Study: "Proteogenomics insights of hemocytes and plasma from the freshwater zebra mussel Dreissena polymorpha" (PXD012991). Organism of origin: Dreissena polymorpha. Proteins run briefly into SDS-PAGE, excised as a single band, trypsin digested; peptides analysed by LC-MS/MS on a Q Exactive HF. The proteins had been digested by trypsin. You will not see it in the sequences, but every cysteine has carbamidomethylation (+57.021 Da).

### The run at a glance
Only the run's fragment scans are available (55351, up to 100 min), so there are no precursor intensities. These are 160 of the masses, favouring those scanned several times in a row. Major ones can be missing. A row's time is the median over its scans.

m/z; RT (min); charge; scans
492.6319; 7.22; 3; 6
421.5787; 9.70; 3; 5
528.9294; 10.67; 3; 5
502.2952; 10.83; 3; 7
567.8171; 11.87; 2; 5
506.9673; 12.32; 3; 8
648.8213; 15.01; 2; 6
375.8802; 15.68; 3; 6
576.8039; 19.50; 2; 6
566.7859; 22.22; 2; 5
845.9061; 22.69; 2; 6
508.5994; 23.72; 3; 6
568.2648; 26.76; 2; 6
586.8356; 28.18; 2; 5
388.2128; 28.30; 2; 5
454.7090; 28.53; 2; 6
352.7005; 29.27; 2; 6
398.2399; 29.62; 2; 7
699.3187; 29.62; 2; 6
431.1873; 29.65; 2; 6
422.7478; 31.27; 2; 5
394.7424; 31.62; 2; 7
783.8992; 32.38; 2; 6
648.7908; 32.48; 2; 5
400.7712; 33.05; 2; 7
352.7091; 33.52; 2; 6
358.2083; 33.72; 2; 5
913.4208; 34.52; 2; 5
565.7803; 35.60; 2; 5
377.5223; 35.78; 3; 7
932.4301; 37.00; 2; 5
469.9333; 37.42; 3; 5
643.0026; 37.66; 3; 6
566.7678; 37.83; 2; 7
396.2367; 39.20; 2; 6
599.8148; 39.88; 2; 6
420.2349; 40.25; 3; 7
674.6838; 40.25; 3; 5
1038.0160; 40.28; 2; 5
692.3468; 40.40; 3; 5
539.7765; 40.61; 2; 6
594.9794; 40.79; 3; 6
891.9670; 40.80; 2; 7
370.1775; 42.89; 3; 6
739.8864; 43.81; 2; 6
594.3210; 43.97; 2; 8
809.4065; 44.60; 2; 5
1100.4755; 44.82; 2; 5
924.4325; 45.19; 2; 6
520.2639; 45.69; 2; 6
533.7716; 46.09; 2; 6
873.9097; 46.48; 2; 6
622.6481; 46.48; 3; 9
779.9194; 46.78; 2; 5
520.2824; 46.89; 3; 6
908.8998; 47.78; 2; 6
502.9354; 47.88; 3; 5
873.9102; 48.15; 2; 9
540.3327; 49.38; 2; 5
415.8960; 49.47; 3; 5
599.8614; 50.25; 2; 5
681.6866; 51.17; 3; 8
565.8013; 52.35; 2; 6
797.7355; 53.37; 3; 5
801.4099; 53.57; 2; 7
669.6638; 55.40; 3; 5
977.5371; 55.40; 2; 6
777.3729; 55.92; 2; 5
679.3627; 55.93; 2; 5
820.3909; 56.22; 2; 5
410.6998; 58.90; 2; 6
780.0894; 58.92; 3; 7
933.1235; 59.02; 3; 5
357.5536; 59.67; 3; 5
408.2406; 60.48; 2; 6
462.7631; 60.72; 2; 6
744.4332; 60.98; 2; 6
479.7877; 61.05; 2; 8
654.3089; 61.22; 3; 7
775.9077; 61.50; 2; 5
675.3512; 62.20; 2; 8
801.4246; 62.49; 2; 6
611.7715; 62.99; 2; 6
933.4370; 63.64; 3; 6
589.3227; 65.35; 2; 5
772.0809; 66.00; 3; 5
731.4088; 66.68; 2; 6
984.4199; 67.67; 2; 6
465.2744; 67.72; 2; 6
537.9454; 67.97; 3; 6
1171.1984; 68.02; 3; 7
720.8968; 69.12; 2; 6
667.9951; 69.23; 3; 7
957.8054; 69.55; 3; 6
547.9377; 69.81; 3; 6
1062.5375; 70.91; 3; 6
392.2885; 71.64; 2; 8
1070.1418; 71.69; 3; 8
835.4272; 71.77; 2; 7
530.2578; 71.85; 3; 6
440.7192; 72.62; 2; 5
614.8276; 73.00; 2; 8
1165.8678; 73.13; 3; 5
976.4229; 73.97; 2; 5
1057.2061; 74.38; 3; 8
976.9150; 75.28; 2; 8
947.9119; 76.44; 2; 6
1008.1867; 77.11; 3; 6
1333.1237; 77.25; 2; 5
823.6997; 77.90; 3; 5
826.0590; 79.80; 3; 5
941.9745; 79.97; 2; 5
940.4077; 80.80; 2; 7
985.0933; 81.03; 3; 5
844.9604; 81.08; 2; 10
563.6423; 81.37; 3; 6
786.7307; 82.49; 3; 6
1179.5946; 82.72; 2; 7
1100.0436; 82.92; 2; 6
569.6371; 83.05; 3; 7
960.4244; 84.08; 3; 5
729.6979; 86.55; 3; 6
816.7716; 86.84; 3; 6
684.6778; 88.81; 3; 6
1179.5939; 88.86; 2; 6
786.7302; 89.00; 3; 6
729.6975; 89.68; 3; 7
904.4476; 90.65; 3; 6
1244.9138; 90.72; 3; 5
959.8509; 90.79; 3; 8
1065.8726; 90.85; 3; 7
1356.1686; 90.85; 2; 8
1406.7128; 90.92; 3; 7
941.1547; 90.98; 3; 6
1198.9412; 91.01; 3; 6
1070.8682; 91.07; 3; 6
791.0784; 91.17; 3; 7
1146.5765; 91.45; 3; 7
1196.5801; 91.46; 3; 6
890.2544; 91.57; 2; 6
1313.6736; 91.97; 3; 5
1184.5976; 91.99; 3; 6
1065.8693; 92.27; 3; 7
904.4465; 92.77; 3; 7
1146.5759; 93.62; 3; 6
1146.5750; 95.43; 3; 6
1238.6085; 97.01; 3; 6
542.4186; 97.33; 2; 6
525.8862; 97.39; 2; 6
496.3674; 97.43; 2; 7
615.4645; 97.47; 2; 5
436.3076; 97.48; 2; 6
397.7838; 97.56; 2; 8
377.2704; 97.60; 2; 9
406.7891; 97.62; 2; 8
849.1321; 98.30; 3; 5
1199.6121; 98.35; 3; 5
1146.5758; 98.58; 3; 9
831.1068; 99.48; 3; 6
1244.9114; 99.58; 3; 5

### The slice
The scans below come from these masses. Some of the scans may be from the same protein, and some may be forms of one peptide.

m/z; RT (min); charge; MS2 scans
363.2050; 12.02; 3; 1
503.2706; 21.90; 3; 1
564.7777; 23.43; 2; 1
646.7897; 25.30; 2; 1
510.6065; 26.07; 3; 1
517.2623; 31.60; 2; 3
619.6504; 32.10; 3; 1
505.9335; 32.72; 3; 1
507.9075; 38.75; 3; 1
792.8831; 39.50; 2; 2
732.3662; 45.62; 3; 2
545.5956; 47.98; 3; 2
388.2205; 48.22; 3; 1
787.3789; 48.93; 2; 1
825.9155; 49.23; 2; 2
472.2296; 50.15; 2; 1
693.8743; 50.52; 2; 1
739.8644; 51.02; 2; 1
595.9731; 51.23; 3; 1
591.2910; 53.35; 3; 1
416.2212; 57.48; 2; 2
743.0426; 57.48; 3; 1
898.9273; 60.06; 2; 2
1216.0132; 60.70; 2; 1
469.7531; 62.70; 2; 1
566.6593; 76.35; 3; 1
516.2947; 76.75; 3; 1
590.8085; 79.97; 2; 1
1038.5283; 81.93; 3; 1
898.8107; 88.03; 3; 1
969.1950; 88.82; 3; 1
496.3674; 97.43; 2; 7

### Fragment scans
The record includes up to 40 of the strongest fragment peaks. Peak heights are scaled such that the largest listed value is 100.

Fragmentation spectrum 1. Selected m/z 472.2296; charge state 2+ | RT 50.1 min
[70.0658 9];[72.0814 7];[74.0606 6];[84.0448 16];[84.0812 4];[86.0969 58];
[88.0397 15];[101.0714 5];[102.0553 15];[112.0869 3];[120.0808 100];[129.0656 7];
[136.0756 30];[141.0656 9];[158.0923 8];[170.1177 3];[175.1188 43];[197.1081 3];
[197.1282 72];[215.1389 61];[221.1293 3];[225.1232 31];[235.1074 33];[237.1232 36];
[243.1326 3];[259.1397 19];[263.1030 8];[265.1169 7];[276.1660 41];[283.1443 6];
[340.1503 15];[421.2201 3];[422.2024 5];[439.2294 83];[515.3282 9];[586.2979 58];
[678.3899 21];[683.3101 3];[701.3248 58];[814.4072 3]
Peak identities: 175.1188 y1; 276.1660 y2; 439.2294 y3; 586.2979 y4; 701.3248 y5; 814.4072 y6; 243.1326 b2; 158.0923 y1-NH3; 259.1397 y2-NH3; 421.2201 y3-H2O; 422.2024 y3-NH3; 683.3101 y5-H2O; 225.1232 b2-H2O; 340.1503 b3-H2O; 102.0553 a1; 215.1389 a2; 235.1074 internal DF-CO; 237.1232 internal YT-CO; 263.1030 internal DF; 265.1169 internal YT; 74.0606 immonium T; 84.0448 immonium E-H2O; 86.0969 immonium L/I; 88.0397 immonium D; 112.0869 immonium R-NH3; 120.0808 immonium F; 136.0756 immonium Y
Shortlist:
- ELDFYTR [confident]
Protein: 40S ribosomal protein S8 (DPMN_156012, A0A9D4FUT1)

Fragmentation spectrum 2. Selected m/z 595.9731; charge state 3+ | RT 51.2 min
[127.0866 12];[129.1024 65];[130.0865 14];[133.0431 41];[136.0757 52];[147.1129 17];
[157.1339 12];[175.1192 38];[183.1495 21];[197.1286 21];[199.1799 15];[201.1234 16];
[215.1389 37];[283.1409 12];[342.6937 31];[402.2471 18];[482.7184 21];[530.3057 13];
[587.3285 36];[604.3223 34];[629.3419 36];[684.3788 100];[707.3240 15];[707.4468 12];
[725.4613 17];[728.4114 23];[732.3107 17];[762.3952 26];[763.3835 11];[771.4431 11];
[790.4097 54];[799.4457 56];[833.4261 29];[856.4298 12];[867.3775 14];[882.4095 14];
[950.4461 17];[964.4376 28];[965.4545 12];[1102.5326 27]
Peak identities: 175.1192 y1; 402.2471 y4; 530.3057 y5; 587.3285 y6; 684.3788 y7; 342.6937 y7^2+; 856.4298 y9; 763.3835 y15^2+; 629.3419 b5; 728.4114 b6; 799.4457 b7; 1102.5326 b10; 283.1409 internal PGQ
Shortlist:
- LFRPDVAMGDPGQAGVR [confident]
Protein: Tyrosine-protein phosphatase non-receptor type 13 (DPMN_181598, A0A9D4I5G4)

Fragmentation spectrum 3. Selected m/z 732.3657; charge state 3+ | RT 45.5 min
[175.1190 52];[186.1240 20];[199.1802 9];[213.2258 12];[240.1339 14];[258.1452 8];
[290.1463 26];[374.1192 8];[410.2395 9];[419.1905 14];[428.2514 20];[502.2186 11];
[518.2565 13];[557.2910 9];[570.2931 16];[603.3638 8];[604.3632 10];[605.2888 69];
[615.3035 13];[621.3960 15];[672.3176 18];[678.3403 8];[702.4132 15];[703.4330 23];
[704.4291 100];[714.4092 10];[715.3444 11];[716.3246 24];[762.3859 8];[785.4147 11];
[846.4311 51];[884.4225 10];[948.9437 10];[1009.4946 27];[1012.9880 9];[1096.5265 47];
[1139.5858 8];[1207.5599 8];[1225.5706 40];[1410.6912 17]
Peak identities: 175.1190 y1; 290.1463 y2; 419.1905 y3; 518.2565 y4; 605.2888 y5; 846.4311 y7; 1009.4946 y8; 1096.5265 y9; 1225.5706 y10; 1410.6912 y12; 762.3859 y13^2+; 884.4225 y15^2+; 948.9437 y16^2+; 1012.9880 y17^2+; 428.2514 b4; 557.2910 b5; 672.3176 b6; 716.3246 y6-NH3; 1207.5599 y10-H2O; 410.2395 b4-H2O; 186.1240 internal GK; 240.1339 internal KE-H2O; 258.1452 internal KE; 374.1192 internal EED
Shortlist:
- GIKEEDIGKESYLQSVEDR [confident]
Protein: Succinate dehydrogenase [ubiquinone] iron-sulfur subunit, mitochondrial (DPMN_124049, A0A9D4JRV0)

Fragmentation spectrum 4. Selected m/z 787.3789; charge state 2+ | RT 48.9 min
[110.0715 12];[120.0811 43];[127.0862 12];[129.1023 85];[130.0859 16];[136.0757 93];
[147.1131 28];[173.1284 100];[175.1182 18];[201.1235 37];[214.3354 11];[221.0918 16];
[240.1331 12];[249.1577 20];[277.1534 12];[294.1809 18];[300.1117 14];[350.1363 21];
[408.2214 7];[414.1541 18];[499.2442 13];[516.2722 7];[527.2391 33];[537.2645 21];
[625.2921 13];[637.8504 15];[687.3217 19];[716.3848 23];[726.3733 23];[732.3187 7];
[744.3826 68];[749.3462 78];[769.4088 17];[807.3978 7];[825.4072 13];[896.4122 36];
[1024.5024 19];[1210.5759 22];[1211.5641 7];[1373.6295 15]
Peak identities: 147.1131 y1; 294.1809 y2; 408.2214 y3; 537.2645 y4; 749.3462 y6; 896.4122 y7; 1024.5024 y8; 1210.5759 y10; 1373.6295 y11; 687.3217 y11^2+; 201.1235 b2; 825.4072 b7; 129.1023 y1-H2O; 130.0859 y1-NH3; 277.1534 y2-NH3; 732.3187 y6-NH3; 807.3978 b7-H2O; 173.1284 a2; 221.0918 internal YG; 350.1363 internal YGE; 120.0811 immonium F; 136.0757 immonium Y
Shortlist:
- SIYGEKFPDENFK [confident]
Protein: Peptidyl-prolyl cis-trans isomerase (DPMN_109591, A0A9D4QN57)

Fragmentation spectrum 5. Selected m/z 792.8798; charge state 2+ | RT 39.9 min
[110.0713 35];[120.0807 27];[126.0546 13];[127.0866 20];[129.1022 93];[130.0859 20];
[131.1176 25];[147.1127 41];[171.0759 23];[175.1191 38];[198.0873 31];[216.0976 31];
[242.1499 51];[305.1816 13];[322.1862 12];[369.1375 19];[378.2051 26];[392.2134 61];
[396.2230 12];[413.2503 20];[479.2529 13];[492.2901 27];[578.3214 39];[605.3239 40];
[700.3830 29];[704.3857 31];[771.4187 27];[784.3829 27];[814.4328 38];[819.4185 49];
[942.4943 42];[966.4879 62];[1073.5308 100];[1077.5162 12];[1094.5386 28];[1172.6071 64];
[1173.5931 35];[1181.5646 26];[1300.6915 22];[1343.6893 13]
Peak identities: 147.1127 y1; 305.1816 y3; 392.2134 y4; 605.3239 y6; 704.3857 y7; 819.4185 y8; 966.4879 y9; 1094.5386 y10; 216.0976 b2; 129.1022 y1-H2O; 130.0859 y1-NH3; 1077.5162 y10-NH3; 198.0873 b2-H2O; 120.0807 immonium F
Shortlist:
- QSTSSQFDVNVSSAK [confident]
Protein: Uncharacterized protein (DPMN_117003, A0A9D4KP16)

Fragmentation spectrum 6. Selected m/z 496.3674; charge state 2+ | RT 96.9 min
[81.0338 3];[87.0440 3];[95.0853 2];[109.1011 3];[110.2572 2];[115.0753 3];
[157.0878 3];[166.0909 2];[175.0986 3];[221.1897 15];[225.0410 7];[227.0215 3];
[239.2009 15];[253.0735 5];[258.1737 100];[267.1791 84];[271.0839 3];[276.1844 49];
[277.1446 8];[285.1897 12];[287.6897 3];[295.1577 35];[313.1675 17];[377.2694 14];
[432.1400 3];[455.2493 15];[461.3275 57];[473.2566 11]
Peak identities: -
Shortlist: unknown

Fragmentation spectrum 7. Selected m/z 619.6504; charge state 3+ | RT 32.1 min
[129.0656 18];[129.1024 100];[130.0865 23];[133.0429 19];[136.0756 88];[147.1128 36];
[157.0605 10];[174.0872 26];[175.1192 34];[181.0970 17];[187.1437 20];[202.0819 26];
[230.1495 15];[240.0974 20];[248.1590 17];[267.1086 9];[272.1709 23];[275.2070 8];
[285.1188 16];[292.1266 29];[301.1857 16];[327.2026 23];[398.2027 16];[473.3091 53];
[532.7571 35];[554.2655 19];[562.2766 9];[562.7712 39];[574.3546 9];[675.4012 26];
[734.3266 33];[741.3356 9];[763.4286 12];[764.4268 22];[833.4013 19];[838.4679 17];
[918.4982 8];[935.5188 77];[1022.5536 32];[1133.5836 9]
Peak identities: 147.1128 y1; 275.2070 y2; 473.3091 y4; 574.3546 y5; 675.4012 y6; 838.4679 y7; 935.5188 y8; 1022.5536 y9; 202.0819 b2; 129.1024 y1-H2O; 130.0865 y1-NH3; 918.4982 y8-NH3; 1133.5836 y10-NH3; 285.1188 b3-H2O; 398.2027 b4-H2O; 174.0872 a2; 230.1495 internal TK; 292.1266 internal YQ; 327.2026 internal PTK; 136.0756 immonium Y
Shortlist:
- NSTLYQQSPYTTPTKK [confident]
Protein: Uncharacterized protein (DPMN_117003, A0A9D4KP16)

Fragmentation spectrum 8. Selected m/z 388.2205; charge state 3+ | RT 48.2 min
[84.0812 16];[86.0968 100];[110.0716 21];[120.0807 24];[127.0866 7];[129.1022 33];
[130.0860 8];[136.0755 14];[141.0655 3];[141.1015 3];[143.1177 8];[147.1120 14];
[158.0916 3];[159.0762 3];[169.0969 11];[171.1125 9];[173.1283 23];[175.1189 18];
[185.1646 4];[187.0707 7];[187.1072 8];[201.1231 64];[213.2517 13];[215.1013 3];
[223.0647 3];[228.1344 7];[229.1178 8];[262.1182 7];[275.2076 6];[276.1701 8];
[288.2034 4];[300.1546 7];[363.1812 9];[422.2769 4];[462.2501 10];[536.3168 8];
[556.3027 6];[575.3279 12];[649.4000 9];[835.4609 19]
Peak identities: 147.1120 y1; 275.2076 y2; 422.2769 y3; 536.3168 y4; 649.4000 y5; 835.4609 y7; 215.1013 b2; 129.1022 y1-H2O; 130.0860 y1-NH3; 187.1072 a2; 300.1546 internal LGE; 84.0812 immonium K-NH3; 86.0968 immonium L/I; 120.0807 immonium F
Shortlist:
- VDLGEINFKK [confident]
Protein: Mesencephalic astrocyte-derived neurotrophic factor homolog (DPMN_004464, A0A9D4MNK8)

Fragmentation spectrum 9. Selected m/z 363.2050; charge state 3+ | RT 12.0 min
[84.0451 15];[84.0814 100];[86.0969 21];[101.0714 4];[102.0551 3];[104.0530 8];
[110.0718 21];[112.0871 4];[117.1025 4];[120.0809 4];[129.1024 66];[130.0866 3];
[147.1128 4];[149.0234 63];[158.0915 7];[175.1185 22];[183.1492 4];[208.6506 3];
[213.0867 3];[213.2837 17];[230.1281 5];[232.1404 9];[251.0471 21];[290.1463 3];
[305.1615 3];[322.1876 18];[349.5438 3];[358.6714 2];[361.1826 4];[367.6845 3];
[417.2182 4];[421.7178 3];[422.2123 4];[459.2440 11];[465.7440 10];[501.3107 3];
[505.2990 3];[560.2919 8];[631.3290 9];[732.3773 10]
Peak identities: 175.1185 y1; 322.1876 y2; 459.2440 y3; 230.1281 y3^2+; 560.2919 y4; 631.3290 y5; 732.3773 y6; 158.0915 y1-NH3; 305.1615 y2-NH3; 421.7178 y7-H2O^2+; 422.2123 y7-NH3^2+; 84.0451 immonium Q-NH3; 84.0814 immonium K-NH3; 101.0714 immonium Q; 110.0718 immonium H; 112.0871 immonium R-NH3; 120.0809 immonium F
Shortlist:
- KVQTATHFR [confident]
Protein: vesicle-fusing ATPase (DPMN_176516, A0A9D4E720)

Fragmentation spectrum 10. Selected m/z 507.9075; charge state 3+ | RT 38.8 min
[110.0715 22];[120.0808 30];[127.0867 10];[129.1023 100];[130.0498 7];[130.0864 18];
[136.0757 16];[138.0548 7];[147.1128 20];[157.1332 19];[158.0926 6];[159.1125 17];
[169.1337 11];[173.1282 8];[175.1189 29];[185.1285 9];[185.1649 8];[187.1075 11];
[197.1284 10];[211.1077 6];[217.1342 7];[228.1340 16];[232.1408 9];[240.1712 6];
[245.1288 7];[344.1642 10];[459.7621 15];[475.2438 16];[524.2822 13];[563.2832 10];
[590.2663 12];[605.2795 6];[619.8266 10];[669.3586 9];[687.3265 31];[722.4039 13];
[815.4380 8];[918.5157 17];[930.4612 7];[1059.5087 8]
Peak identities: 175.1189 y1; 524.2822 y4; 815.4380 y6; 930.4612 y7; 1059.5087 y8; 185.1285 b2; 158.0926 y1-NH3; 157.1332 a2; 136.0757 immonium Y
Shortlist:
- LAMM[+15.9949]EDKYSVYR [possible]
- LAM[+15.9949]MEDKYSVYR [possible]
Same sequence; the site is what is uncertain.
Protein: Succinate dehydrogenase [ubiquinone] iron-sulfur subunit, mitochondrial (DPMN_124049, A0A9D4JRV0)

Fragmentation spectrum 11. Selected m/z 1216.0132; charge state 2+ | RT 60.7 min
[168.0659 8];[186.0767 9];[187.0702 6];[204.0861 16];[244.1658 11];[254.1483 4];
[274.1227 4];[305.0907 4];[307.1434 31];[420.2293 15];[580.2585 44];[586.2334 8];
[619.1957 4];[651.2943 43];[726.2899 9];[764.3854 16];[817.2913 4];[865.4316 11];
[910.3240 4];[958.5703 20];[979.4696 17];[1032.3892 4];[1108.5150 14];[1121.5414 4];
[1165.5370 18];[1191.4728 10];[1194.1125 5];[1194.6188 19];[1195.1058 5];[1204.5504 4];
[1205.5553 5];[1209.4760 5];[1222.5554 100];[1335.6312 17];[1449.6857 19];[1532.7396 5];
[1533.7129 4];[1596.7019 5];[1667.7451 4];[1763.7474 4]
Peak identities: 307.1434 y2; 420.2293 y3; 580.2585 y4; 651.2943 y5; 764.3854 y6; 865.4316 y7; 979.4696 y8; 1108.5150 y9; 1165.5370 y10; 1222.5554 y11; 1335.6312 y12; 1449.6857 y13; 1596.7019 y14; 1667.7451 y15; 187.0702 b2; 1209.4760 b11; 1204.5504 y11-H2O; 586.2334 b6-H2O; 817.2913 b8-H2O; 1032.3892 b10-CH4SO; 1191.4728 b11-H2O; 274.1227 internal IC; 305.0907 internal CGS; 1205.5553 y11-H2O 13C
Shortlist:
- EGICGSCAM[+15.9949]NIGGENTLACLCK [confident]
Protein: Succinate dehydrogenase [ubiquinone] iron-sulfur subunit, mitochondrial (DPMN_124049, A0A9D4JRV0)

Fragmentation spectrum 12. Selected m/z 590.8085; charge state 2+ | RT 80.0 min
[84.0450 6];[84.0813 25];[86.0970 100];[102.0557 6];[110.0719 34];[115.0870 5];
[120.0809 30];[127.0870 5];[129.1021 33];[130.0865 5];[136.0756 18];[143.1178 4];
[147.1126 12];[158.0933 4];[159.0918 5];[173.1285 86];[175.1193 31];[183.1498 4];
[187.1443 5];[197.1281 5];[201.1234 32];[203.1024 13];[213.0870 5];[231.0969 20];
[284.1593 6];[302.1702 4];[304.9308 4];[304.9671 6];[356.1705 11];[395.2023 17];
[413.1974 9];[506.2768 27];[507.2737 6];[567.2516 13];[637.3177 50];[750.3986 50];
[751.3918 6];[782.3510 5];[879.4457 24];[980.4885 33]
Peak identities: 175.1193 y1; 506.2768 y4; 637.3177 y5; 750.3986 y6; 879.4457 y7; 980.4885 y8; 201.1234 b2; 302.1702 b3; 158.0933 y1-NH3; 284.1593 b3-H2O; 413.1974 b4-H2O; 173.1285 a2; 203.1024 internal TE-CO; 213.0870 internal TE-H2O; 231.0969 internal TE; 84.0450 immonium E-H2O; 86.0970 immonium L/I; 102.0557 immonium E
Shortlist:
- SLTEIMSMLR [confident]
Protein: Tyrosine-protein phosphatase non-receptor type 13 (DPMN_181598, A0A9D4I5G4)

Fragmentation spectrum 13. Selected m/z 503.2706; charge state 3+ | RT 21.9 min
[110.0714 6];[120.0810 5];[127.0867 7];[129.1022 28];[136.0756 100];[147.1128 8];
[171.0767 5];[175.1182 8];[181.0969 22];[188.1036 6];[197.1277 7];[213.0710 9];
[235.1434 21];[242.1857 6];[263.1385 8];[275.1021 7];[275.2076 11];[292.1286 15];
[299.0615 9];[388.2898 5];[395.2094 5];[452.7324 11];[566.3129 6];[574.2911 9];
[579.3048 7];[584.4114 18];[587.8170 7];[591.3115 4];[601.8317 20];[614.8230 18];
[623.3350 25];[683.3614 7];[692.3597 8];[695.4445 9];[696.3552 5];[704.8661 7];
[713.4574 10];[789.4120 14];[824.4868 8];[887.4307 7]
Peak identities: 175.1182 y1; 574.2911 y6; 452.7324 y9^2+; 587.8170 y11^2+; 623.3350 y12^2+; 704.8661 y13^2+; 263.1385 b2; 887.4307 y9-NH3; 614.8230 y12-NH3^2+; 696.3552 y13-NH3^2+; 579.3048 b11-H2O^2+; 235.1434 a2; 136.0756 immonium Y
Shortlist:
- VYAK[+43.0058]VSSRPGSTGR [unlikely]
Protein: 40S ribosomal protein S8 (DPMN_156012, A0A9D4FUT1), if the peptide is right

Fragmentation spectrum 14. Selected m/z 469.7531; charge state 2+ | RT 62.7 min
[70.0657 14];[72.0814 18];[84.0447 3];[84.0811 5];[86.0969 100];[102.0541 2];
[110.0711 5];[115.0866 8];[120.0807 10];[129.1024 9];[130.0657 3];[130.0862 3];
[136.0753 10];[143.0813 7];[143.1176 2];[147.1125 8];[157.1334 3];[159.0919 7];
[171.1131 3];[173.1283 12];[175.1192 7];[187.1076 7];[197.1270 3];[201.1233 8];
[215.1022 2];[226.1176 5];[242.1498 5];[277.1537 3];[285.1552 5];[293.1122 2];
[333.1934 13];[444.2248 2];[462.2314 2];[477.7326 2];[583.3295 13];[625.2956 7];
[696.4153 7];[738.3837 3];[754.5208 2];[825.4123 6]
Peak identities: 147.1125 y1; 333.1934 y2; 462.2314 y3; 625.2956 y4; 738.3837 y5; 825.4123 y6; 201.1233 b2; 129.1024 y1-H2O; 130.0862 y1-NH3; 444.2248 y3-H2O; 173.1283 a2; 277.1537 internal LY; 293.1122 internal YE; 84.0447 immonium E-H2O; 84.0811 immonium K-NH3; 86.0969 immonium L/I; 102.0541 immonium E; 136.0753 immonium Y; 159.0919 immonium W
Shortlist:
- LSLYEWK [confident]
Protein: Uncharacterized protein (DPMN_080275, A0A9D3YQJ7)

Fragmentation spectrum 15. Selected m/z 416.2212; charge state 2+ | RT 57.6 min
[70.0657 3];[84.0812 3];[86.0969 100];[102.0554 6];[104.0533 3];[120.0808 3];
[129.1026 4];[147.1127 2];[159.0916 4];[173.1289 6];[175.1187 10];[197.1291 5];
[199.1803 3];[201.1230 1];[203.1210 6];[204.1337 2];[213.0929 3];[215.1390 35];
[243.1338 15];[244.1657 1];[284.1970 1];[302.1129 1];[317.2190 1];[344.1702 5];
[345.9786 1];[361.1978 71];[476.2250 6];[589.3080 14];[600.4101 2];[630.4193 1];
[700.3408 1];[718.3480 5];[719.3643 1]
Peak identities: -
Shortlist: unknown

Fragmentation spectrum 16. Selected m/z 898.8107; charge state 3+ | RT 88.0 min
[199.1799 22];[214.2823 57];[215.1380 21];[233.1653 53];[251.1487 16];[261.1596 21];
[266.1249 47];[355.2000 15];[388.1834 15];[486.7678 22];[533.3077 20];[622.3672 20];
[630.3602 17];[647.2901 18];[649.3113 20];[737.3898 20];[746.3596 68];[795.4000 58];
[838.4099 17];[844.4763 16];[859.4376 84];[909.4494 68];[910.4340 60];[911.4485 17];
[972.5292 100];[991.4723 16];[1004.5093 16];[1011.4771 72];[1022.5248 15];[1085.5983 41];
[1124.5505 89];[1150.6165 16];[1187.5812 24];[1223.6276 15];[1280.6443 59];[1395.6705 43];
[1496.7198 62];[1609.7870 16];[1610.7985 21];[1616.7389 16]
Peak identities: 533.3077 y4; 795.4000 y6; 910.4340 y7; 1011.4771 y8; 1124.5505 y9; 1223.6276 y10; 1280.6443 y11; 1395.6705 y12; 1496.7198 y13; 1609.7870 y14; 266.1249 b3; 647.2901 b6; 746.3596 b7; 859.4376 b8; 972.5292 b9; 486.7678 b9^2+; 1085.5983 b10; 1187.5812 b22-H2O^2+; 215.1380 internal LT; 1610.7985 y14 13C
Shortlist:
- GAHAYFVLLLLTDGVLTDFDETRK [confident]
Protein: VWFA domain-containing protein (DPMN_171106, A0A9D4E0M5)

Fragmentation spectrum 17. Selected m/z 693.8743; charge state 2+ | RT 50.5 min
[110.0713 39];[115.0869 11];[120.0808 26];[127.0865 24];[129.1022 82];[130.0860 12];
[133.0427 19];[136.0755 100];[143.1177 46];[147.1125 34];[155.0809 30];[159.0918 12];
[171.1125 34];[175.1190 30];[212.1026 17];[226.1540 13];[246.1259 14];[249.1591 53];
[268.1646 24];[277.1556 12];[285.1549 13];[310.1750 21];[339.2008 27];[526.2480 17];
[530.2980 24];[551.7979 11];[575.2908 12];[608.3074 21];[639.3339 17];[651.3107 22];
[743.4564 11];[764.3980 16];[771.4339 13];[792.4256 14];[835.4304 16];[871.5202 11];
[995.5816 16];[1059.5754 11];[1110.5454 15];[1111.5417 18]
Peak identities: 147.1125 y1; 651.3107 y5; 764.3980 y6; 835.4304 y7; 551.7979 y10^2+; 171.1125 b2; 285.1549 b3; 129.1022 y1-H2O; 130.0860 y1-NH3; 771.4339 y7-CH4SO; 143.1177 a2; 268.1646 internal PGL; 339.2008 internal PGLA
Shortlist:
- GLNPGLAIGEM[+15.9949]K[+43.0058]K [likely]
Protein: Succinate dehydrogenase [ubiquinone] iron-sulfur subunit, mitochondrial (DPMN_124049, A0A9D4JRV0), if the peptide is right

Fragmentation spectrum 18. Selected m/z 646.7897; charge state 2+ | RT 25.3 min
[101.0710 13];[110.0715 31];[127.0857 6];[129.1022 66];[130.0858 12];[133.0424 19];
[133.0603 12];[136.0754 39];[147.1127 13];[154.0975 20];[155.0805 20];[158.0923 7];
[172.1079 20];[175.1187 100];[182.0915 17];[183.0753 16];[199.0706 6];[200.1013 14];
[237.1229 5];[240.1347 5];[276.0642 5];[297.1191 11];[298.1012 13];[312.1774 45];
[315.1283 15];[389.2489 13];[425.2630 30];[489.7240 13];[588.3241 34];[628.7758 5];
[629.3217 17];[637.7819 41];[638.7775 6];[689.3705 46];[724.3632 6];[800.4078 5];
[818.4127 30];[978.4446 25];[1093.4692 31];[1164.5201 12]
Peak identities: 175.1187 y1; 312.1774 y2; 425.2630 y3; 588.3241 y4; 689.3705 y5; 818.4127 y6; 978.4446 y7; 489.7240 y7^2+; 1093.4692 y8; 200.1013 b2; 315.1283 b3; 158.0923 y1-NH3; 800.4078 y6-H2O; 182.0915 b2-H2O; 183.0753 b2-NH3; 297.1191 b3-H2O; 298.1012 b3-NH3; 101.0710 a1; 172.1079 a2; 637.7819 precursor-H2O^2+; 276.0642 internal DC; 110.0715 immonium H; 133.0424 immonium C(cam); 136.0754 immonium Y
Shortlist:
- QADCETYLHR [confident]
Protein: RNA helicase (DPMN_128977, A0A9D4H1T6)

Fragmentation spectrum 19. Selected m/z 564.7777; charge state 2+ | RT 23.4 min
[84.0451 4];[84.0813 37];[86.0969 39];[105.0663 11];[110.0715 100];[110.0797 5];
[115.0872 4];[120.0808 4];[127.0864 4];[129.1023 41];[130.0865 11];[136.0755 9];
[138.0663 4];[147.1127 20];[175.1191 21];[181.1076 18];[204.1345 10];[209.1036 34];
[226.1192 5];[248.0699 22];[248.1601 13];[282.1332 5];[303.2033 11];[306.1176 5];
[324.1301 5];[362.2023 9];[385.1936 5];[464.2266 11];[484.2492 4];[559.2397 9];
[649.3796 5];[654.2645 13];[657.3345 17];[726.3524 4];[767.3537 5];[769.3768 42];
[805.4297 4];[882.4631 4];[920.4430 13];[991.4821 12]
Peak identities: 147.1127 y1; 248.1601 y2; 362.2023 y3; 805.4297 y7; 920.4430 y8; 991.4821 y9; 209.1036 b2; 324.1301 b3; 654.2645 b6; 767.3537 b7; 129.1023 y1-H2O; 130.0865 y1-NH3; 306.1176 b3-H2O; 181.1076 a2; 84.0813 immonium K-NH3; 86.0969 immonium L/I; 110.0715 immonium H
Shortlist:
- HADLCGINTK [confident]
Protein: SH3 domain-containing protein (DPMN_069327, A0A9D4BUW3)

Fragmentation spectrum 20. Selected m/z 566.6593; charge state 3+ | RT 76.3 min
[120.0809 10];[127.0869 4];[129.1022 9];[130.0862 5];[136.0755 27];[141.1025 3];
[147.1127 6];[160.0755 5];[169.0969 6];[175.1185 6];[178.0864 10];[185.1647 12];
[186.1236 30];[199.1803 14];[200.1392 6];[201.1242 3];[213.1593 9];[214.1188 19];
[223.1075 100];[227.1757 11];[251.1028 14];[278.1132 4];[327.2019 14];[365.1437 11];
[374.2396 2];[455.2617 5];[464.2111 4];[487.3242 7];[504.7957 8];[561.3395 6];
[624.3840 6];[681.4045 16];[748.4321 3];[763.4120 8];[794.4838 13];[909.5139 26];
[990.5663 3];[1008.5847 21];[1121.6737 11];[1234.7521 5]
Peak identities: 147.1127 y1; 374.2396 y3; 487.3242 y4; 624.3840 y5; 681.4045 y6; 794.4838 y7; 909.5139 y8; 455.2617 y8^2+; 1008.5847 y9; 504.7957 y9^2+; 1121.6737 y10; 561.3395 y10^2+; 1234.7521 y11; 251.1028 b2; 365.1437 b3; 464.2111 b4; 129.1022 y1-H2O; 130.0862 y1-NH3; 990.5663 y9-H2O; 223.1075 a2; 185.1647 internal VL-CO; 186.1236 internal NV-CO; 199.1803 internal LL-CO; 213.1593 internal VL; 214.1188 internal NV; 227.1757 internal LL; 278.1132 internal YN; 327.2019 internal NVL; 136.0755 immonium Y
Shortlist:
- SYNVLLVDLGHLQVK [confident]
Protein: Secreted protein (DPMN_029105, A0A9D4RF61)

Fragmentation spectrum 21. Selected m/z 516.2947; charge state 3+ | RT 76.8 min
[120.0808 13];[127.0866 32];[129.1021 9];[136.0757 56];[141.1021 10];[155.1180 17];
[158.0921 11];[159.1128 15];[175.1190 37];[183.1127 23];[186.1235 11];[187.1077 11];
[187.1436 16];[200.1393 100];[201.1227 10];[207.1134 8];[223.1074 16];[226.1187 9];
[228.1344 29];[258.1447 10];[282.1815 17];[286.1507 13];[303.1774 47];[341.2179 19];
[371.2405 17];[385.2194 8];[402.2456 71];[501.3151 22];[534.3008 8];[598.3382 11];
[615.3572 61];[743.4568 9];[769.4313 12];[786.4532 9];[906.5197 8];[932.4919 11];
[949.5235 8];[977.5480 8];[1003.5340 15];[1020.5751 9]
Peak identities: -
Shortlist: not identified

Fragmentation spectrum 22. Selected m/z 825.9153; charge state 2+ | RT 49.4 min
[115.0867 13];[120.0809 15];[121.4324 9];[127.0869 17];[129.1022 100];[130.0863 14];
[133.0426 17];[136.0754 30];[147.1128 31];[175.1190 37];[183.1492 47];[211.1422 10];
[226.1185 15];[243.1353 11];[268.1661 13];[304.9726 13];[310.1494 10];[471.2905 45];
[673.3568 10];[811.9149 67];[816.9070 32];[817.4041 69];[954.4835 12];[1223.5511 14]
Peak identities: -
Shortlist: no confident match

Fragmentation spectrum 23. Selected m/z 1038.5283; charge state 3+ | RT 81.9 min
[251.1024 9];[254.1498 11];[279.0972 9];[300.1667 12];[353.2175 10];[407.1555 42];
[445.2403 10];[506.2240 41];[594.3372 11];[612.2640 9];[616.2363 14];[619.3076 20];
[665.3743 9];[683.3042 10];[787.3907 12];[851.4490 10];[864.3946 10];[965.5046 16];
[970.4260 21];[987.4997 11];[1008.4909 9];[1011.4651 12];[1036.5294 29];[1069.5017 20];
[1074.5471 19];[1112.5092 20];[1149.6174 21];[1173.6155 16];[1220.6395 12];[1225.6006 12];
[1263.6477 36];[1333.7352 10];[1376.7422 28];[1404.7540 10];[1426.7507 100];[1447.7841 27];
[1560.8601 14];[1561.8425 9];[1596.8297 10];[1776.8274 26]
Peak identities: 445.2403 y4; 787.3907 y7; 987.4997 y9; 1074.5471 y10; 1173.6155 y11; 1426.7507 y14; 279.0972 b2; 407.1555 b3; 506.2240 b4; 619.3076 b5; 251.1024 a2; 254.1498 internal VPG; 353.2175 internal VPGV; 616.2363 internal PGMSEN
Shortlist:
- DYQVLPGMSENPSVAVPGVVSTVVQDSPNK [probable]
Protein: Splicing factor U2AF subunit (DPMN_024274, A0A9D4RC58)

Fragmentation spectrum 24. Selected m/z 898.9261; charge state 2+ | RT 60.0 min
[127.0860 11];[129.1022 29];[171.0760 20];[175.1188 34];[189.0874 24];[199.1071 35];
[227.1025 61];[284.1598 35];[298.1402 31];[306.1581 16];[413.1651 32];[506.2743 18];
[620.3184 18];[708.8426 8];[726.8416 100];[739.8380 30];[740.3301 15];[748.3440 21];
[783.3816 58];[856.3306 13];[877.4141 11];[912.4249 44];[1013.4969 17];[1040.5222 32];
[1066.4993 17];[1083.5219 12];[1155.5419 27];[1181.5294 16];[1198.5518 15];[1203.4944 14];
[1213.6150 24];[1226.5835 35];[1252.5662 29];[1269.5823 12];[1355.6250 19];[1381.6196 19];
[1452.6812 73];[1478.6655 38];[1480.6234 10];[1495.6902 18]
Peak identities: -
Shortlist: unassigned

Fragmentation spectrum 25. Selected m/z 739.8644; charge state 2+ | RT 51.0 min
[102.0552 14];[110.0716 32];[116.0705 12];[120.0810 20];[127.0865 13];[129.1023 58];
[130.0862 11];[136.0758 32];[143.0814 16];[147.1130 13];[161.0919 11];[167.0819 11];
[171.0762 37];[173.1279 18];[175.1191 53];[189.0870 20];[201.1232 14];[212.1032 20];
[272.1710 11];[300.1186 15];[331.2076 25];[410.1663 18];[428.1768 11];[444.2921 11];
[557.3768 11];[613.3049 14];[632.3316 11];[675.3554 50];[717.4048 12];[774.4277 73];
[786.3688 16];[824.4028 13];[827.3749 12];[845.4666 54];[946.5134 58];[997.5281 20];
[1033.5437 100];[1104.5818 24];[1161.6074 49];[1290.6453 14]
Peak identities: 175.1191 y1; 331.2076 y3; 444.2921 y4; 557.3768 y5; 717.4048 y6; 774.4277 y7; 845.4666 y8; 946.5134 y9; 1033.5437 y10; 1104.5818 y11; 1161.6074 y12; 1290.6453 y13; 189.0870 b2; 171.0762 b2-H2O; 300.1186 b3-H2O; 428.1768 b5-H2O; 161.0919 a2; 102.0552 immonium E
Shortlist:
- STEGASTAGCLLGVR [confident]
Protein: VPS10 domain-containing protein (DPMN_016319, A0A9D4NB26)

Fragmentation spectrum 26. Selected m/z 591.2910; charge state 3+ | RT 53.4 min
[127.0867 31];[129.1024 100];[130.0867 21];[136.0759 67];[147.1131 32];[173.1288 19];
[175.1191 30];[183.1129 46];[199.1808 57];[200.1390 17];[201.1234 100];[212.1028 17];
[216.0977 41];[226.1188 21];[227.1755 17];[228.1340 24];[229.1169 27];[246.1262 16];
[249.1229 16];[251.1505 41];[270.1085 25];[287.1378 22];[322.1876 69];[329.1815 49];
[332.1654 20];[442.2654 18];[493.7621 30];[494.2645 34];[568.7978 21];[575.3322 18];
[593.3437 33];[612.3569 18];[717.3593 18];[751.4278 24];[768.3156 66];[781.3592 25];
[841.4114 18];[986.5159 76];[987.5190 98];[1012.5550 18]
Peak identities: 175.1191 y1; 322.1876 y2; 768.3156 y6; 251.1505 b2; 593.3437 b6; 575.3322 b6-H2O; 987.5190 b10-NH3; 494.2645 b10-NH3^2+
Shortlist:
- LHLGATPNSLSDEDFR [probable]
Protein: vesicle-fusing ATPase (DPMN_176516, A0A9D4E720)

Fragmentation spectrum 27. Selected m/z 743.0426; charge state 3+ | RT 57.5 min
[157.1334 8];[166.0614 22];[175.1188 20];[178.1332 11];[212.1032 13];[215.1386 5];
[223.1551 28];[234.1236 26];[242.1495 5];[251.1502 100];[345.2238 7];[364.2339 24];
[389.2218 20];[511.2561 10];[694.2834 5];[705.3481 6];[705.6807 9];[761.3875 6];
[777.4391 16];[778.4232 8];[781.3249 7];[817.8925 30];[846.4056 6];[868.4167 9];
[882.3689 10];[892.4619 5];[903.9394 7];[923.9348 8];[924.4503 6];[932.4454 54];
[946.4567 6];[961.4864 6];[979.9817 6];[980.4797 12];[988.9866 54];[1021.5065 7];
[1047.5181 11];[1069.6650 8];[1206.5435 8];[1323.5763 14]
Against scan 26, this peptide measures about 455.25 Da heavier. Recurring here: that scan's b2 and y1. Moved by the same mass: scan 26's y2 to 777.4391 (y6 here).
Peak identities: 175.1188 y1; 345.2238 y3; 777.4391 y6; 389.2218 y6^2+; 892.4619 y7; 1021.5065 y8; 511.2561 y8^2+; 817.8925 y14^2+; 868.4167 y15^2+; 903.9394 y16^2+; 932.4454 y17^2+; 988.9866 y18^2+; 705.3481 y19^3+; 251.1502 b2; 364.2339 b3; 1206.5435 y10-NH3; 923.9348 y17-NH3^2+; 979.9817 y18-H2O^2+; 980.4797 y18-NH3^2+; 223.1551 a2; 212.1032 internal PN; 242.1495 internal LGA; 705.6807 y19^3+ 13C
Shortlist:
- LHLGATPNSLSDEDFRELGR [confident]
Protein: vesicle-fusing ATPase (DPMN_176516, A0A9D4E720)

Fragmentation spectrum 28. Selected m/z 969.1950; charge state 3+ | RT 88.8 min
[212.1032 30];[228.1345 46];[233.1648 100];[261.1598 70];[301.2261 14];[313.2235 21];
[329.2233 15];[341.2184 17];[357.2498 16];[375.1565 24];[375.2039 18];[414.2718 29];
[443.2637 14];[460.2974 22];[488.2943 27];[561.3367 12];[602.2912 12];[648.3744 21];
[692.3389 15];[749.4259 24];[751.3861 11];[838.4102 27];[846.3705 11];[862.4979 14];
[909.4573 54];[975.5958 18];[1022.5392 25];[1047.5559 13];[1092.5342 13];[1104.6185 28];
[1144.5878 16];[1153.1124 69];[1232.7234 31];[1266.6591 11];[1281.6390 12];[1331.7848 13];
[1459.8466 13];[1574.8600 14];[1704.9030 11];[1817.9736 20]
Peak identities: 357.2498 y3; 414.2718 y4; 561.3367 y5; 648.3744 y6; 749.4259 y7; 862.4979 y8; 975.5958 y9; 1104.6185 y10; 1232.7234 y11; 1331.7848 y12; 1459.8466 y13; 1574.8600 y14; 1817.9736 y16; 1047.5559 y18^2+; 1153.1124 y20^2+; 1266.6591 y23^2+; 261.1598 b2; 488.2943 b5; 1022.5392 b18^2+; 1144.5878 y20-NH3^2+; 233.1648 a2; 212.1032 internal PN; 228.1345 internal LN; 341.2184 internal IGGL; 375.2039 internal FIGG; 602.2912 internal PNYLN
Shortlist:
- IFIGGLPNYLNEDQVKELLTSFGPLK [confident]
Protein: Splicing factor U2AF subunit (DPMN_024274, A0A9D4RC58)
Probable second peptide in the scan: EKLCYVALDFEQEMQIASTSSSLEK, charge 3, m/z 969.46; its peaks: 751.3861 y7; 838.4102 y8; 909.4573 y9; 1092.5342 b9; 1281.6390 y12

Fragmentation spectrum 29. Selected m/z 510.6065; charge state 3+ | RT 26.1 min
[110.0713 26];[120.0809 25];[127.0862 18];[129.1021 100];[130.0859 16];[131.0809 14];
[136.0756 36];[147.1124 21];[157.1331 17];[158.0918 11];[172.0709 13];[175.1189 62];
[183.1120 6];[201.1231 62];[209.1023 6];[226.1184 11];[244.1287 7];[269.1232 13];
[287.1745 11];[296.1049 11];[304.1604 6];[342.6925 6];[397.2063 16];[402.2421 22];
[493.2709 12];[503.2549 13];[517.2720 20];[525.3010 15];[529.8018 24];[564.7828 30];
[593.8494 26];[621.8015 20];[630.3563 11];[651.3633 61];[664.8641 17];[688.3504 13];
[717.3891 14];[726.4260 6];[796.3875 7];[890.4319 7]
Peak identities: 175.1189 y1; 402.2421 y3; 517.2720 y4; 630.3563 y5; 717.3891 y6; 342.6925 b5^2+; 564.7828 b9^2+; 621.8015 b10^2+; 158.0918 y1-NH3; 127.0862 b2-NH3^2+; 796.3875 b6-NH3
Shortlist:
- LRREEESLDNIR [confident]
Protein: RNA helicase (DPMN_128977, A0A9D4H1T6)

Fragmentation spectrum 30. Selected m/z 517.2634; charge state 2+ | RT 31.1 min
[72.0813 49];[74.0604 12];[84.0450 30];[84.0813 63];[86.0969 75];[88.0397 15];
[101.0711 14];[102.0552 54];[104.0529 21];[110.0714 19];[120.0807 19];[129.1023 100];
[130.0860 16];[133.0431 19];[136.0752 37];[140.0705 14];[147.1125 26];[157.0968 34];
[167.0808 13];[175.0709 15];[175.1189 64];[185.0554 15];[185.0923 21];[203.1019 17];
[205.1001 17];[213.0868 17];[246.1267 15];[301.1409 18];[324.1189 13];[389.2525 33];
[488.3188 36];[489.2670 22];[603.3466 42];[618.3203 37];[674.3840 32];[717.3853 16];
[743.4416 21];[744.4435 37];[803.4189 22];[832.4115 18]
Peak identities: 175.1189 y1; 389.2525 y3; 488.3188 y4; 603.3466 y5; 674.3840 y6; 803.4189 y7; 213.0868 b2-H2O; 102.0552 a1; 203.1019 a2; 72.0813 immonium V; 74.0604 immonium T; 84.0450 immonium E-H2O; 86.0969 immonium L/I; 88.0397 immonium D
Shortlist:
- ETEADVTIR [confident]
Protein: Tyrosine-protein phosphatase non-receptor type 13 (DPMN_181598, A0A9D4I5G4)

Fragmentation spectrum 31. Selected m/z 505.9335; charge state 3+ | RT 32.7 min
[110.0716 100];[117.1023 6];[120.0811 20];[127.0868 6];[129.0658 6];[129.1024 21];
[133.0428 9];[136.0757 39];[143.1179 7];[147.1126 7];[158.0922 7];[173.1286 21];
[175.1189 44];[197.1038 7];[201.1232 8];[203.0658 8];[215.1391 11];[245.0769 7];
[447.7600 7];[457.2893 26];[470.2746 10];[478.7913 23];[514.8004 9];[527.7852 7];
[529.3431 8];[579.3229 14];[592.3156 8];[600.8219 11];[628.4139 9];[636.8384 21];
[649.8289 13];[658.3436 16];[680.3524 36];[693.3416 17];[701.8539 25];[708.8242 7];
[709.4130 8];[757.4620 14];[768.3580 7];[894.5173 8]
Peak identities: -
Shortlist: unknown

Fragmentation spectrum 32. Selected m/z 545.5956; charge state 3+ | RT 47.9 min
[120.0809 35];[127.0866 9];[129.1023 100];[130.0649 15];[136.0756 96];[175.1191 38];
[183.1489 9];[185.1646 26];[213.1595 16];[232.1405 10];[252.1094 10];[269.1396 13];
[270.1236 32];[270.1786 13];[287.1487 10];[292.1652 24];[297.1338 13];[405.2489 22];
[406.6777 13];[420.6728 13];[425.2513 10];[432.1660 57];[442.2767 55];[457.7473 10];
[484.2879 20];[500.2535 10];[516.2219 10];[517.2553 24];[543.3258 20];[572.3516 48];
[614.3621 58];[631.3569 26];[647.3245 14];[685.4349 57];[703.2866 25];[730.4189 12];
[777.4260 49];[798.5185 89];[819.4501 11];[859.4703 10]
Peak identities: 175.1191 y1; 232.1405 y2; 442.2767 y4; 543.3258 y5; 614.3621 y6; 777.4260 y7; 457.7473 y8^2+; 425.2513 y4-NH3; 297.1338 b2-H2O; 703.2866 b5-H2O; 420.6728 b6-H2O^2+; 287.1487 a2; 136.0756 immonium Y
Shortlist:
- QWYENHYATPLGR [confident]
Protein: 40S ribosomal protein S8 (DPMN_156012, A0A9D4FUT1)

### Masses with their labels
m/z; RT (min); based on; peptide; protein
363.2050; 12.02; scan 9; KVQTATHFR; vesicle-fusing ATPase (A0A9D4E720)
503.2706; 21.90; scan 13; VYAK[+43.0058]VSSRPGSTGR (only a guess); 40S ribosomal protein S8 (A0A9D4FUT1), if the peptide is right
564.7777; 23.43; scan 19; HADLCGINTK; SH3 domain-containing protein (A0A9D4BUW3)
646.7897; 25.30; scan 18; QADCETYLHR; RNA helicase (A0A9D4H1T6)
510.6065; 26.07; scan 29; LRREEESLDNIR; RNA helicase (A0A9D4H1T6)
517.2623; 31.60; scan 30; ETEADVTIR; Tyrosine-protein phosphatase non-receptor type 13 (A0A9D4I5G4)
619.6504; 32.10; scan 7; NSTLYQQSPYTTPTKK; Uncharacterized protein (A0A9D4KP16)
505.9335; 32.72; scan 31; no label; -
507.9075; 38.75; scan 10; LAMM[+15.9949]EDKYSVYR (site uncertain); Succinate dehydrogenase [ubiquinone] iron-sulfur subunit, mitochondrial (A0A9D4JRV0)
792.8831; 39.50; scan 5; QSTSSQFDVNVSSAK; Uncharacterized protein (A0A9D4KP16)
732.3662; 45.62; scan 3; GIKEEDIGKESYLQSVEDR; Succinate dehydrogenase [ubiquinone] iron-sulfur subunit, mitochondrial (A0A9D4JRV0)
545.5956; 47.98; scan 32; QWYENHYATPLGR; 40S ribosomal protein S8 (A0A9D4FUT1)
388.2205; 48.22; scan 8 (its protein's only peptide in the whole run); VDLGEINFKK; Mesencephalic astrocyte-derived neurotrophic factor homolog (A0A9D4MNK8) (rests on one peptide)
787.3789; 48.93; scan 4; SIYGEKFPDENFK; Peptidyl-prolyl cis-trans isomerase (A0A9D4QN57)
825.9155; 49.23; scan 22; no label; -
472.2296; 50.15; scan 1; ELDFYTR; 40S ribosomal protein S8 (A0A9D4FUT1)
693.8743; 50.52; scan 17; GLNPGLAIGEM[+15.9949]K[+43.0058]K (uncertain); Succinate dehydrogenase [ubiquinone] iron-sulfur subunit, mitochondrial (A0A9D4JRV0), if the peptide is right
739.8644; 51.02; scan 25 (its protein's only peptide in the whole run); STEGASTAGCLLGVR; VPS10 domain-containing protein (A0A9D4NB26) (rests on one peptide)
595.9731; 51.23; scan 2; LFRPDVAMGDPGQAGVR; Tyrosine-protein phosphatase non-receptor type 13 (A0A9D4I5G4)
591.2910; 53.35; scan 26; LHLGATPNSLSDEDFR; vesicle-fusing ATPase (A0A9D4E720)
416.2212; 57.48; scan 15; no label; -
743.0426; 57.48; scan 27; LHLGATPNSLSDEDFRELGR; vesicle-fusing ATPase (A0A9D4E720)
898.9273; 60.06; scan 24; no label; -
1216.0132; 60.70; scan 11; EGICGSCAM[+15.9949]NIGGENTLACLCK; Succinate dehydrogenase [ubiquinone] iron-sulfur subunit, mitochondrial (A0A9D4JRV0)
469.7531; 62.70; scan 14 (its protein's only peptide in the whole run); LSLYEWK; Uncharacterized protein (A0A9D3YQJ7) (rests on one peptide)
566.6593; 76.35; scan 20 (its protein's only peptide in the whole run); SYNVLLVDLGHLQVK; Secreted protein (A0A9D4RF61) (rests on one peptide)
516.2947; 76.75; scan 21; no label; -
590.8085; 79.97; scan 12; SLTEIMSMLR; Tyrosine-protein phosphatase non-receptor type 13 (A0A9D4I5G4)
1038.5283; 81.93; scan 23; DYQVLPGMSENPSVAVPGVVSTVVQDSPNK; Splicing factor U2AF subunit (A0A9D4RC58)
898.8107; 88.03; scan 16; GAHAYFVLLLLTDGVLTDFDETRK; VWFA domain-containing protein (A0A9D4E0M5)
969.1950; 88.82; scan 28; IFIGGLPNYLNEDQVKELLTSFGPLK; Splicing factor U2AF subunit (A0A9D4RC58)
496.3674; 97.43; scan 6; no label; -

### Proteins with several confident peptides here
- Scans 1 and 32: 2 peptides of 40S ribosomal protein S8 (DPMN_156012, A0A9D4FUT1). These scans cover residues 74-86 and 157-163 of its 171 residues. Scan 13 may belong here too.
- Scans 2, 12 and 30: 3 peptides of Tyrosine-protein phosphatase non-receptor type 13 (DPMN_181598, A0A9D4I5G4). These scans cover residues 525-534 and 1216-1241 of its 1974 residues.
- Scans 3, 10 and 11: 3 peptides of Succinate dehydrogenase [ubiquinone] iron-sulfur subunit, mitochondrial (DPMN_124049, A0A9D4JRV0). These scans cover residues 92-113, 157-175 and 229-240 of its 286 residues. Scan 17 may belong here too.
- Scans 5 and 7: 2 peptides of Uncharacterized protein (DPMN_117003, A0A9D4KP16). These scans cover residues 27-42 and 452-466 of its 850 residues.
- Scans 9, 26 and 27: 3 peptides of vesicle-fusing ATPase (DPMN_176516, A0A9D4E720). These scans cover residues 306-325 and 349-357 of its 438 residues.
- Scans 18 and 29: 2 peptides of RNA helicase (DPMN_128977, A0A9D4H1T6). These scans cover residues 310-321 and 431-440 of its 493 residues.
- Scans 23 and 28: 2 peptides of Splicing factor U2AF subunit (DPMN_024274, A0A9D4RC58). These scans cover residues 214-269 of its 450 residues.